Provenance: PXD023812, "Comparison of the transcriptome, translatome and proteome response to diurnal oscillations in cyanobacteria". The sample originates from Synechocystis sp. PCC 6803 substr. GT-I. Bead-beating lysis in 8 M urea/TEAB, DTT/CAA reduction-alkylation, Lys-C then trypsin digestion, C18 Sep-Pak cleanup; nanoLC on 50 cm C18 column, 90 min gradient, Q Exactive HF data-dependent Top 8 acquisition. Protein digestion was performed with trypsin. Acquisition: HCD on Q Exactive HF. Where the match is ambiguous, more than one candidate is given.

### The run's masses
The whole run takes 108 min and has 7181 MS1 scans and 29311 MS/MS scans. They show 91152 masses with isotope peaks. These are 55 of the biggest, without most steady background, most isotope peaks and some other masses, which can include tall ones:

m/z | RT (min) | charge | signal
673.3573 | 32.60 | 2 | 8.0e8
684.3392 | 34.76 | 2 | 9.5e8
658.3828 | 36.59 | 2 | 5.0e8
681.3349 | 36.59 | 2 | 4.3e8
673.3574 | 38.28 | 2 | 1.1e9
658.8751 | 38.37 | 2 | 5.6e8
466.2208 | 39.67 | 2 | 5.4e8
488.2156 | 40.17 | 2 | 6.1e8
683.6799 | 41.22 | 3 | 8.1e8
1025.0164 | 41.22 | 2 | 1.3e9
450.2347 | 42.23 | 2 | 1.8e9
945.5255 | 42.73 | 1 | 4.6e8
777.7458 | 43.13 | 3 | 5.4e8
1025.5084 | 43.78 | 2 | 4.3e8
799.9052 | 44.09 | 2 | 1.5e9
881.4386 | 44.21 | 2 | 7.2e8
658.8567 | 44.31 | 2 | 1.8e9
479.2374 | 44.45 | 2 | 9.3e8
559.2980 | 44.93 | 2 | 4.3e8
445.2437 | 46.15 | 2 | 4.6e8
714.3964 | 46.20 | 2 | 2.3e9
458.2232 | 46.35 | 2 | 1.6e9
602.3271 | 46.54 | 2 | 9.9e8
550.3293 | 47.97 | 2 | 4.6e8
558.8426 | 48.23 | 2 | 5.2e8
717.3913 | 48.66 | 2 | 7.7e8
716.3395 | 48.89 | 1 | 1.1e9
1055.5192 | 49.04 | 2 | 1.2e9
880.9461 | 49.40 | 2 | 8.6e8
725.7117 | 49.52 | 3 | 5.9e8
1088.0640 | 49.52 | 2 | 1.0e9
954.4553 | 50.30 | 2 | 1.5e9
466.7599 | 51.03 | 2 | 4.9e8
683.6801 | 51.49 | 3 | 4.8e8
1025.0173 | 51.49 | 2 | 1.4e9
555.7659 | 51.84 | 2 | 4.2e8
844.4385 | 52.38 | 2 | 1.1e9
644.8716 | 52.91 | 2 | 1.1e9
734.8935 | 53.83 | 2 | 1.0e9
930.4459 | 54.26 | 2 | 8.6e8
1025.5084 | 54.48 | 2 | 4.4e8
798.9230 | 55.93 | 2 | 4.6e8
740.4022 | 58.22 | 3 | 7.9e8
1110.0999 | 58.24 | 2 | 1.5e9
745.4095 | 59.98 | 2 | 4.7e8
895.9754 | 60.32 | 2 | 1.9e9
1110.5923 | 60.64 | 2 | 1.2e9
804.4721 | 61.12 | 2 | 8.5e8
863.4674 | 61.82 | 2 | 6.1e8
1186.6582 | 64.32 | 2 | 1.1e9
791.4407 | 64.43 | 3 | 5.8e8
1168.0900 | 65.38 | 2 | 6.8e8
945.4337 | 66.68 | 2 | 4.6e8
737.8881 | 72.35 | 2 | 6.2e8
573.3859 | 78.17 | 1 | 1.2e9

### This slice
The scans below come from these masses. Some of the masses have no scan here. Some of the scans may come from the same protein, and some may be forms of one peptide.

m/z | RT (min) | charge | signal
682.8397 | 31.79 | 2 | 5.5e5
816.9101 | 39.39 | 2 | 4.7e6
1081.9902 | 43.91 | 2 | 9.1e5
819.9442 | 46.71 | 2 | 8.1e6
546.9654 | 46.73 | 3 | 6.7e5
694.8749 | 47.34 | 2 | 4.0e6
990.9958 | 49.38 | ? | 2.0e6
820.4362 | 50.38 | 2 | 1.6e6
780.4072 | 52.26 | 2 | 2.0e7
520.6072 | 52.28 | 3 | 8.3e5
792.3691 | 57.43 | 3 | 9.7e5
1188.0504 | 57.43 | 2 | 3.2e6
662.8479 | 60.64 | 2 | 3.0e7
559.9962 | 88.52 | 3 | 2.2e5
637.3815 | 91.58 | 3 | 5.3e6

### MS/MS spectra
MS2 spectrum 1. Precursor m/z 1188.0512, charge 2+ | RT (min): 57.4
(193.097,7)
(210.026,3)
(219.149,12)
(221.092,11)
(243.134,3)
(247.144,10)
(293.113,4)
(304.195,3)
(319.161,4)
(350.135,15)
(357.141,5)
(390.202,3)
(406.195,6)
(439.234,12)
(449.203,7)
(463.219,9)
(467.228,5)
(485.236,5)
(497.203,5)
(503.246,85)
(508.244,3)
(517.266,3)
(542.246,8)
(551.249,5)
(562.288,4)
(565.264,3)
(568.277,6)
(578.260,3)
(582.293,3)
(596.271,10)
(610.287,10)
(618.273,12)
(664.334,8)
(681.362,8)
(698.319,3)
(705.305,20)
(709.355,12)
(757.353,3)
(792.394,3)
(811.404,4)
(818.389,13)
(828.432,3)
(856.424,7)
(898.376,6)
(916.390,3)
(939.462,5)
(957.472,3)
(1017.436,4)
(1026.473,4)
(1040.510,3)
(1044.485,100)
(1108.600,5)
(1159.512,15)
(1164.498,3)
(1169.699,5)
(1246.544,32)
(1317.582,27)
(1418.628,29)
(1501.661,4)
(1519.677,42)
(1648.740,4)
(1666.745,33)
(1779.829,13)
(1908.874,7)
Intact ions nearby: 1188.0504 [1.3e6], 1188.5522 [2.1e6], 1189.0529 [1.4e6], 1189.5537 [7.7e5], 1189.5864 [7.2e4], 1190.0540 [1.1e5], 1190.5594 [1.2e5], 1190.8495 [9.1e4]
ID: FVGYELFTTASDPELSDPSGDK (99%)
From: Uncharacterized protein (sll5128, Q6ZEK2)
Matched peaks: 1044.49 (y10); 503.25 (y5); 1519.68 (y15); 1666.75 (y16); 1246.54 (y12); 1418.63 (y14); 1317.58 (y13); 705.31 (y7); 350.14 (int. GYE); 1159.51 (y11); 818.39 (y8); 1779.83 (y17); 219.15 (a2); 709.36 (b6); 618.27 (y6); 439.23 (a4); 221.09 (int. GY); 596.27 (b5); 247.14 (b2); 463.22 (int. GYEL); 681.36 (a6); 542.25 (int. PELSD); 856.42 (b7); 193.10 (int. GY-CO); 449.20 (int. VGYE); 1908.87 (y18); 568.28 (a5); 406.20 (y4); 467.23 (b4); 485.24 (y5-H2O); 939.46 (b8-H2O); 357.14 (int. DPSG); 319.16 (y3); 1026.47 (y10-H2O); 293.11 (int. YE); 1501.66 (y15-H2O); 1648.74 (y16-H2O); 1040.51 (b9-H2O); 390.20 (int. ELF); 828.43 (a7); 243.13 (int. EL); 578.26 (b5-H2O); 957.47 (b8)

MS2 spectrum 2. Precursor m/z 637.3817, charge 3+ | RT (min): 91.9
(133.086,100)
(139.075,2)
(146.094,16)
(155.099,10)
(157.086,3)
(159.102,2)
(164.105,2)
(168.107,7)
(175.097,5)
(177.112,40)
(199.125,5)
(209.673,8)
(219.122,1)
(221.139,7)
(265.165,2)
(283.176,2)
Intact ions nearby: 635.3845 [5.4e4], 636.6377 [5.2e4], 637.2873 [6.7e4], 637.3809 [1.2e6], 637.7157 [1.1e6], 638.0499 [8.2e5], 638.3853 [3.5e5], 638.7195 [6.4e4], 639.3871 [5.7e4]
ID: no reliable match

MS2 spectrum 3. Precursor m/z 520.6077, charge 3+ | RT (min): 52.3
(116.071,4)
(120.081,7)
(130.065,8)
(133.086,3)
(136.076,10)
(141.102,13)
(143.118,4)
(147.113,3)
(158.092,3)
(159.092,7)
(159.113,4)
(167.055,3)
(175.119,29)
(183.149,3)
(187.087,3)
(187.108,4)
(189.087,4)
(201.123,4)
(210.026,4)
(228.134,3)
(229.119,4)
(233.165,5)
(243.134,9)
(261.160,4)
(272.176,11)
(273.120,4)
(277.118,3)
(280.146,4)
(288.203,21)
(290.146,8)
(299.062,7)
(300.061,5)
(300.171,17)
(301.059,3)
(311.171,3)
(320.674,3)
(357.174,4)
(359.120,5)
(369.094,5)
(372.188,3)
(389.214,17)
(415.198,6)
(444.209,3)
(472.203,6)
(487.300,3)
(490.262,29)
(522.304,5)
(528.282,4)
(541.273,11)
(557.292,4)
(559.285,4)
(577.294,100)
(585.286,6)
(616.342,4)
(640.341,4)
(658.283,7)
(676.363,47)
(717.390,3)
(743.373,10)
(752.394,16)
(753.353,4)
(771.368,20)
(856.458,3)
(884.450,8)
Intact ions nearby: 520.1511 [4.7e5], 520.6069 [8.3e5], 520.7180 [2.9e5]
ID: IWLDEGGIVSTVDR (99%)
From: Carboxyl-terminal-processing protease (prc, P73458)
Matched peaks: 577.29 (y5); 676.36 (y6); 490.26 (y4); 175.12 (y1); 771.37 (b7); 389.21 (y3); 300.17 (b2); 272.18 (a2); 743.37 (a7); 884.45 (b8); 290.15 (y2); 159.09 (W immonium); 415.20 (int. WLD); 359.12 (int. DEGG); 229.12 (int. LD); 187.11 (int. VS); 159.11 (int. VS-CO); 273.12 (y2-NH3); 280.15 (y5-H2O 2+); 559.29 (y5-H2O); 201.12 (int. TV); 528.28 (b4); 753.35 (b7-H2O); 189.09 (int. ST); 357.17 (int. EGGI); 856.46 (a8); 158.09 (y1-NH3); 228.13 (int. GGI); 372.19 (y3-NH3)

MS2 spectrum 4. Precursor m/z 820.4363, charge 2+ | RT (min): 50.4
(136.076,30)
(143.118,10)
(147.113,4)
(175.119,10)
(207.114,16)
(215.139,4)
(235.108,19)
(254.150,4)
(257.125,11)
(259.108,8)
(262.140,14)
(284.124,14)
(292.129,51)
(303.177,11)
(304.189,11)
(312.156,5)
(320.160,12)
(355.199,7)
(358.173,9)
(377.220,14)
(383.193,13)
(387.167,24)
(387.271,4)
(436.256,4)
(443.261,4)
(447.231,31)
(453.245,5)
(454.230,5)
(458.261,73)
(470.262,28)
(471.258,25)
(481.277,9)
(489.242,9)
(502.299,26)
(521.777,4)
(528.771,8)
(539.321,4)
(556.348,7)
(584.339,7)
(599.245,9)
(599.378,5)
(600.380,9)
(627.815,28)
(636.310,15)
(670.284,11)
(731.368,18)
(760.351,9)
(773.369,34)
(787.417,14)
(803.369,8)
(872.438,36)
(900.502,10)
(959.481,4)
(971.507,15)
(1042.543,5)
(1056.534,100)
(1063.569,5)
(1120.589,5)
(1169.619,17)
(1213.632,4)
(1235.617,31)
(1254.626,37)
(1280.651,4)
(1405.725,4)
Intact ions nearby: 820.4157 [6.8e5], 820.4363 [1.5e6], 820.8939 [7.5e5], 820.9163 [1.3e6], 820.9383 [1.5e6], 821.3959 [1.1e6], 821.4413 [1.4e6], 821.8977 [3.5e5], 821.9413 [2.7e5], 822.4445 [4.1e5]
ID: ITGAQLPLDGGN[+0.9840]DRVI (90%)
From: Short-chain alcohol dehydrogenase family (slr1208, P73359)
Matched peaks: 1056.53 (y10); 502.30 (y4); 471.26 (b5); 731.37 (y7); 1169.62 (y11); 383.19 (int. PLDG); 257.13 (int. GAQ); 358.17 (int. TGAQ); 528.77 (y10 2+); 556.35 (a6); 584.34 (b6); 453.25 (b5-H2O); 454.23 (b5-NH3); 254.15 (b3-H2O); 1280.65 (y12-NH3); 959.48 (y9); 443.26 (a5); 387.27 (y3); 215.14 (b2)

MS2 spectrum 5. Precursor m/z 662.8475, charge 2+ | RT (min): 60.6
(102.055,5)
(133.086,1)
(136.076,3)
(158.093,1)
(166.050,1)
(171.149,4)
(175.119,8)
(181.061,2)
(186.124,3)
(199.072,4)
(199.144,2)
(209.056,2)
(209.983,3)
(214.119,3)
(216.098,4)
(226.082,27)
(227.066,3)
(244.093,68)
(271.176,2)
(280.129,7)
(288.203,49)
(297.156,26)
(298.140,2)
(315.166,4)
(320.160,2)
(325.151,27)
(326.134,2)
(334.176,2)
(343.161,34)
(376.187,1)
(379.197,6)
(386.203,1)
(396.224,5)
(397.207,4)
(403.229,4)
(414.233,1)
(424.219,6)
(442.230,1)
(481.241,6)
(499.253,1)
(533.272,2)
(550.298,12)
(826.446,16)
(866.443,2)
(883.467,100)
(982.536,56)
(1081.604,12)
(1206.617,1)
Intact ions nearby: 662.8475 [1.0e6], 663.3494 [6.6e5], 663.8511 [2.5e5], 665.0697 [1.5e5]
ID: ENVVGYIFDLR (99%)
From: Carboxyl-terminal-processing protease (prc, P73458)
Matched peaks: 883.47 (y7); 244.09 (b2); 982.54 (y8); 288.20 (y2); 343.16 (b3); 325.15 (b3-H2O); 226.08 (b2-H2O); 826.45 (y6); 550.30 (y4); 1081.60 (y9); 175.12 (y1); 481.24 (b5-H2O); 424.22 (b4-H2O); 102.06 (a1); 216.10 (a2); 315.17 (a3); 171.15 (int. VV-CO); 403.23 (y3); 227.07 (b2-NH3); 136.08 (Y immonium); 186.12 (int. NV-CO); 214.12 (int. NV); 334.18 (int. GYI); 320.16 (int. VGY); 199.14 (int. VV); 866.44 (y7-NH3); 533.27 (y4-NH3); 271.18 (y2-NH3); 326.13 (b3-NH3); 442.23 (b4); 376.19 (int. IFD); 414.23 (a4); 386.20 (y3-NH3); 499.25 (b5); 158.09 (y1-NH3)

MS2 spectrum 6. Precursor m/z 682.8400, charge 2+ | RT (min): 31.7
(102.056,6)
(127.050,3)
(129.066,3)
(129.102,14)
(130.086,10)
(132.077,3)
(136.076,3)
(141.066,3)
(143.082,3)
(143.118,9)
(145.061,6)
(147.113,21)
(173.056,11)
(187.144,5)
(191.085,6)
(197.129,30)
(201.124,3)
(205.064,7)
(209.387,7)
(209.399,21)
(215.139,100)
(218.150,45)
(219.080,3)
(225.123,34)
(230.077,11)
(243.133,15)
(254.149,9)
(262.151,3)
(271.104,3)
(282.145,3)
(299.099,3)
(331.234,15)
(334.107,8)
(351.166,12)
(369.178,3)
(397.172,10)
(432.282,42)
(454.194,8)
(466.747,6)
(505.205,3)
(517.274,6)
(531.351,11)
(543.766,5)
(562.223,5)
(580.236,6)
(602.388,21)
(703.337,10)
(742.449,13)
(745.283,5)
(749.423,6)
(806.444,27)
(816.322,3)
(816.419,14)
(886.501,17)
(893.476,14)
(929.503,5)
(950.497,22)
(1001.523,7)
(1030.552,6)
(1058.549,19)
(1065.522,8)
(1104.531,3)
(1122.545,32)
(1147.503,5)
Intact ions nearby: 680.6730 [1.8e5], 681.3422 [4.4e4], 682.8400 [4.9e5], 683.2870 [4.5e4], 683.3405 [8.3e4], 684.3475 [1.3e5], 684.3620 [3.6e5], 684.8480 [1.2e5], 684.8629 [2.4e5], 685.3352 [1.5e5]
ID: ELGDGSGM[+15.9949]AVTIAK (99%)
From: Carboxyl-terminal-processing protease (prc, P73458)
Matched peaks: 215.14 (a2); 218.15 (y2); 432.28 (y4); 225.12 (b2-H2O); 1122.55 (y12); 806.44 (y8); 950.50 (y10); 602.39 (y6); 147.11 (y1); 1058.55 (y12-CH4SO); 886.50 (y10-CH4SO); 243.13 (b2); 331.23 (y3); 129.10 (y1-H2O); 893.48 (y9); 742.45 (y8-CH4SO); 230.08 (int. GDG); 531.35 (y5); 173.06 (int. GD); 397.17 (b4-H2O); 130.09 (y1-NH3); 1065.52 (y11); 454.19 (b5-H2O); 1001.52 (y11-CH4SO); 205.06 (int. GM[+15.9949]); 191.09 (int. M[+15.9949]A-CO); 749.42 (y7); 145.06 (int. GS); 466.75 (y10-H2O 2+); 102.06 (a1); 745.28 (b8-H2O); 282.15 (b3-H2O); 127.05 (int. GS-H2O); 1104.53 (y12-H2O); 816.32 (b9-H2O); 219.08 (int. M[+15.9949]A); 201.12 (y2-NH3)

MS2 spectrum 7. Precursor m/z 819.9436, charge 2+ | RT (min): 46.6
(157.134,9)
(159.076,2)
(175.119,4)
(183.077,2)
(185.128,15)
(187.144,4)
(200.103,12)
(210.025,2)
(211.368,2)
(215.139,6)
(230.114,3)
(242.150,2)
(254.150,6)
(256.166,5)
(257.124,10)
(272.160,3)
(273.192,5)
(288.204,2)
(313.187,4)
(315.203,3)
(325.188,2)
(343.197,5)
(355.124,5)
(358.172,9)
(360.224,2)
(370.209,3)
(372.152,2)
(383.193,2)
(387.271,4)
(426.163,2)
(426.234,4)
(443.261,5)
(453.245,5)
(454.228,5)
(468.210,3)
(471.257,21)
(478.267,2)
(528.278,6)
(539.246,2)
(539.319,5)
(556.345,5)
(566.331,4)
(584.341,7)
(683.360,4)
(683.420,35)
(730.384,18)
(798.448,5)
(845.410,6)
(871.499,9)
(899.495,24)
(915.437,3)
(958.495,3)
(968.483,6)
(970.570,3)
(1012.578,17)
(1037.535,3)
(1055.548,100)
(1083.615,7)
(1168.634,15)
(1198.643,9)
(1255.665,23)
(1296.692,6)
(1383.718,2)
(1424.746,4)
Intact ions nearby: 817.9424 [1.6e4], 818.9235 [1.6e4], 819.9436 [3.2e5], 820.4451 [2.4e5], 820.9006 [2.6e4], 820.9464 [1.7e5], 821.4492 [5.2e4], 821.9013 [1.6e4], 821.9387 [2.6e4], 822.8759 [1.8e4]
Relative to scan 4, the neutral mass is about 0.99 Da lighter. The peaks in common include that scan's b2, b5, b6 and y3. Moved by the same mass, divided by the ion's charge: scan 4's y7 to 730.38, y9 to 958.50, y10 to 1055.55, y10 2+ to 528.28, y11 to 1168.63.
ID: ITGAQLPLDGGNDRVI (99%)
From: Short-chain alcohol dehydrogenase family (slr1208, P73359)
Matched peaks: 1055.55 (y10); 471.26 (b5); 730.38 (y7); 1168.63 (y11); 200.10 (int. AQ); 257.12 (int. GAQ); 358.17 (int. TGAQ); 584.34 (b6); 845.41 (y8); 1296.69 (y12); 215.14 (b2); 528.28 (y10 2+); 254.15 (b3-H2O); 443.26 (a5); 343.20 (b4); 454.23 (b5-NH3); 453.25 (b5-H2O); 556.35 (a6); 1424.75 (y14); 566.33 (b6-H2O); 187.14 (a2); 313.19 (int. AQL); 387.27 (y3); 315.20 (a4); 230.11 (int. TGA); 958.50 (y9); 272.16 (b3); 370.21 (int. GAQL); 1037.54 (y10-H2O); 242.15 (int. QL); 325.19 (b4-H2O); 383.19 (int. PLDG); 159.08 (int. TG)

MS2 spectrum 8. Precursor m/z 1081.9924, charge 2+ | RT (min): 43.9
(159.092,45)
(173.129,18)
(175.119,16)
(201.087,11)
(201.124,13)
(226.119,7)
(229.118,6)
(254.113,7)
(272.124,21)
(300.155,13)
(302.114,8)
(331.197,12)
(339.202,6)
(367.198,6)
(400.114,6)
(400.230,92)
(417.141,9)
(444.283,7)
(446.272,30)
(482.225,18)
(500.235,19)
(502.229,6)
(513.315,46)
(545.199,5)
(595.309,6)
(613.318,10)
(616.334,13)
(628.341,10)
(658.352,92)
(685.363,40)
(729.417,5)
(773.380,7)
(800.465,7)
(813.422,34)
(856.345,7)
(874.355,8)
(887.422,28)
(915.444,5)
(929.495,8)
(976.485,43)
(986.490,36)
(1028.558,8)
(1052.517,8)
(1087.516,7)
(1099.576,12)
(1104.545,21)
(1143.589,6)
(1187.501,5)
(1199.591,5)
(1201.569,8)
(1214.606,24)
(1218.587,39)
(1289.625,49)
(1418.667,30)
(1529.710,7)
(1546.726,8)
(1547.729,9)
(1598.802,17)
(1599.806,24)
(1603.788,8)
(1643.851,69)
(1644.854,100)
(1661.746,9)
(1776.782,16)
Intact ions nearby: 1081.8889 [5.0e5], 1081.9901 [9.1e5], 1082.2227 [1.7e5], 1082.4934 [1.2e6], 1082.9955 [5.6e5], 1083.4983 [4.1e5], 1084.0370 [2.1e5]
ID: SLWDDQEANQYQGDLPQR (99%)
From: Short-chain alcohol dehydrogenase family (slr1208, P73359)
Matched peaks: 400.23 (y3); 1289.63 (y11); 513.32 (y4); 159.09 (W immonium); 976.49 (y8); 685.36 (y6); 1218.59 (y10); 813.42 (y7); 1418.67 (y12); 1104.55 (y9); 173.13 (a2); 175.12 (y1); 1776.78 (y15); 201.12 (b2); 201.09 (int. EA); 628.34 (y5); 417.14 (int. WDD); 1547.73 (y13 13C); 1661.75 (y14); 1546.73 (y13); 1201.57 (y10-NH3); 874.36 (b7); 302.11 (int. WD); 856.35 (b7-H2O); 1087.52 (y9-NH3); 226.12 (int. PQ); 1529.71 (y13-NH3); 229.12 (int. DL); 502.23 (b4); 339.20 (int. LPQ); 1187.50 (b10); 545.20 (int. WDDQ)

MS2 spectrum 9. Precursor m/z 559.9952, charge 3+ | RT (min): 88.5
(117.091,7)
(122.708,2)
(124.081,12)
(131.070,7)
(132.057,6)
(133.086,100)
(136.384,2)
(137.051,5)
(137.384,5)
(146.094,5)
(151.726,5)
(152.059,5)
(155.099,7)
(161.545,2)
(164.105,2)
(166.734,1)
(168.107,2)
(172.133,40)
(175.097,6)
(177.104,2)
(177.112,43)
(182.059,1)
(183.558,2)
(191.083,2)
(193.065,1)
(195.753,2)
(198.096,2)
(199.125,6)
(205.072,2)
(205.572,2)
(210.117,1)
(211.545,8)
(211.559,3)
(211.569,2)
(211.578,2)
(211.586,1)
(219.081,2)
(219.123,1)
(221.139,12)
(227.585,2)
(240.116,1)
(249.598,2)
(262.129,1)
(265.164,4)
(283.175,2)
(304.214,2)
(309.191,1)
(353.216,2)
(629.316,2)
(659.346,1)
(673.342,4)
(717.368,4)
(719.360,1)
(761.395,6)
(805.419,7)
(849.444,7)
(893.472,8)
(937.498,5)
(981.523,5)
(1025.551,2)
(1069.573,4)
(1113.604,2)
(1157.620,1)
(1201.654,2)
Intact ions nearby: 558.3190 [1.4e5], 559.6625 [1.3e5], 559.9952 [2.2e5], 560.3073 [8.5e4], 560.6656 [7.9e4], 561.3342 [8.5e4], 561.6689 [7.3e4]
ID: none found

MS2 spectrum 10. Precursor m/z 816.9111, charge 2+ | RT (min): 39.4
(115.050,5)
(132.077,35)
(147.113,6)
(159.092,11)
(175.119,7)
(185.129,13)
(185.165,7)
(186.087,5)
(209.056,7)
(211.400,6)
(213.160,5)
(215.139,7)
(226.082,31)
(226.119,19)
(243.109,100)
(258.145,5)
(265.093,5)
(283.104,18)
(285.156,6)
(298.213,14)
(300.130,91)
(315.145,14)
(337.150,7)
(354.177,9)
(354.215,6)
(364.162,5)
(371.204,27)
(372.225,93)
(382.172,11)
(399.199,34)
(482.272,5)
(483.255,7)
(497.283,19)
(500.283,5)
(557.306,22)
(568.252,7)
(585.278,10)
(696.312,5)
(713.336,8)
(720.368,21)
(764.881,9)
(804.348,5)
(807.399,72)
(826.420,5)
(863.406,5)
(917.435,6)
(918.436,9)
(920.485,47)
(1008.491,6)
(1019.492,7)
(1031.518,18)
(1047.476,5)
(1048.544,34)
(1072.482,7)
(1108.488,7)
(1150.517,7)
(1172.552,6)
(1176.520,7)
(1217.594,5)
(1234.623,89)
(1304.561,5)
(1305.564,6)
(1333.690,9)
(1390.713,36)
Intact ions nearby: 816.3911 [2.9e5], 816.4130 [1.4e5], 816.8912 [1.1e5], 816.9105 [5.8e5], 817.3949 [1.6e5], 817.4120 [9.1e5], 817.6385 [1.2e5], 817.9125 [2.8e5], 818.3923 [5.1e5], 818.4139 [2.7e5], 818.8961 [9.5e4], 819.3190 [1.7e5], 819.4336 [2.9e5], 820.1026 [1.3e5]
ID: NQGVWQISYGQPQK (99%)
From: Short-chain alcohol dehydrogenase family (slr1208, P73359)
Matched peaks: 243.11 (b2); 372.23 (y3); 300.13 (b3); 1234.62 (y10); 807.40 (y7); 920.49 (y8); 1390.71 (y12); 1048.54 (y9); 399.20 (b4); 226.08 (b2-NH3); 371.20 (a4); 557.31 (y5); 720.37 (y6); 226.12 (int. QP); 1031.52 (y9-NH3); 283.10 (b3-NH3); 315.15 (int. WQ); 382.17 (b4-NH3); 159.09 (W immonium); 585.28 (b5); 354.18 (int. QPQ); 1333.69 (y11); 713.34 (b6); 483.26 (y4-NH3); 568.25 (b5-NH3); 285.16 (int. QGV); 354.22 (y3-H2O); 147.11 (y1); 826.42 (b7); 1217.59 (y10-NH3); 696.31 (b6-NH3); 500.28 (y4); 186.09 (int. QG); 482.27 (y4-H2O); 258.15 (y2-NH3)

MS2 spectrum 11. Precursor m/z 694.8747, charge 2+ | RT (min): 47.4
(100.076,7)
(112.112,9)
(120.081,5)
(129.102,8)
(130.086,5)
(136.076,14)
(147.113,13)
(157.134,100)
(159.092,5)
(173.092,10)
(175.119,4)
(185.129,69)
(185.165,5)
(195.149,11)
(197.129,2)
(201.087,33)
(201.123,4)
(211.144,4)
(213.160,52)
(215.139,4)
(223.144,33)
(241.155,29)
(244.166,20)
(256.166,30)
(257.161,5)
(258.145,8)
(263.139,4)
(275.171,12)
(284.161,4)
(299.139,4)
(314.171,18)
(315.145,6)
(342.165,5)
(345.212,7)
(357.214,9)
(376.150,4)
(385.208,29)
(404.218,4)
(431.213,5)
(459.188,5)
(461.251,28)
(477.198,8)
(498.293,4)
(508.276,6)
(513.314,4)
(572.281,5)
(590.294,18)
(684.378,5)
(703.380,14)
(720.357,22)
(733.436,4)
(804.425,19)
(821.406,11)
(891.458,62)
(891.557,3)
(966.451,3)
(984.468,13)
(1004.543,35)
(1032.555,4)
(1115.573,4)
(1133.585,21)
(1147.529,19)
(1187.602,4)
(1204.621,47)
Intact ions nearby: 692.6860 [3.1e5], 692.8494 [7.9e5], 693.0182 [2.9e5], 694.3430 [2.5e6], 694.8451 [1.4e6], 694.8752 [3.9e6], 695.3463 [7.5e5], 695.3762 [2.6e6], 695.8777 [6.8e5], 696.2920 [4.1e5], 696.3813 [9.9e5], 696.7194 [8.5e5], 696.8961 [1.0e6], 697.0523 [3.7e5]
ID: AIAELSTLEWQK (99%)
From: Short-chain alcohol dehydrogenase family (slr1208, P73359)
Matched peaks: 157.13 (a2); 185.13 (b2); 891.46 (y7); 1204.62 (y10); 1004.54 (y8); 201.09 (int. AE); 256.17 (b3); 385.21 (b4); 461.25 (y3); 1133.59 (y9); 804.43 (y6); 314.17 (int. IAE); 590.29 (y4); 703.38 (y5); 147.11 (y1); 275.17 (y2); 173.09 (int. AE-CO); 357.21 (a4); 258.15 (y2-NH3); 129.10 (y1-H2O); 315.15 (int. WQ); 431.21 (int. ELST); 130.09 (y1-NH3); 257.16 (y2-H2O); 159.09 (W immonium); 572.28 (y4-H2O); 498.29 (b5); 1115.57 (y9-H2O); 201.12 (int. LS); 1187.60 (y10-NH3); 215.14 (int. TL); 197.13 (int. TL-H2O)

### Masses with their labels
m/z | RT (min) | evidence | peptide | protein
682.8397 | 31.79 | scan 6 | ELGDGSGM[+15.9949]AVTIAK | prc
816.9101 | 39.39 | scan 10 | NQGVWQISYGQPQK | Short-chain alcohol dehydrogenase family (P73359)
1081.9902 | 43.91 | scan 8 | SLWDDQEANQYQGDLPQR | Short-chain alcohol dehydrogenase family (P73359)
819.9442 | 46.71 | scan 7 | ITGAQLPLDGGNDRVI | Short-chain alcohol dehydrogenase family (P73359)
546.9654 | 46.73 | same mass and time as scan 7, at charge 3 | ITGAQLPLDGGNDRVI | Short-chain alcohol dehydrogenase family (P73359)
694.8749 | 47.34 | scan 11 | AIAELSTLEWQK | Short-chain alcohol dehydrogenase family (P73359)
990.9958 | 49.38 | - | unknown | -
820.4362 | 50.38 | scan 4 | ITGAQLPLDGGN[+0.9840]DRVI | Short-chain alcohol dehydrogenase family (P73359)
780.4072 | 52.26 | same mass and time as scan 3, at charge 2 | IWLDEGGIVSTVDR | prc
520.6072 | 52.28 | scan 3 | IWLDEGGIVSTVDR | prc
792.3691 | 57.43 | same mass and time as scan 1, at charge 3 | FVGYELFTTASDPELSDPSGDK | Uncharacterized protein (Q6ZEK2)
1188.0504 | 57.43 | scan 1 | FVGYELFTTASDPELSDPSGDK | Uncharacterized protein (Q6ZEK2)
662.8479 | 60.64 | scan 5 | ENVVGYIFDLR | prc
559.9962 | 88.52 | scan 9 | unknown | -
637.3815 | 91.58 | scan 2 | unknown | -

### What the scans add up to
- Scans 3, 5 and 6: 3 peptides of Carboxyl-terminal-processing protease (prc, P73458). These scans cover residues 247-257, 273-286 and 348-361 of its 423 residues.
- Scans 4, 7, 8, 10 and 11: 4 peptides of Short-chain alcohol dehydrogenase family (slr1208, P73359). These scans cover residues 3-20, 222-235, 496-507 and 642-657 of its 657 residues.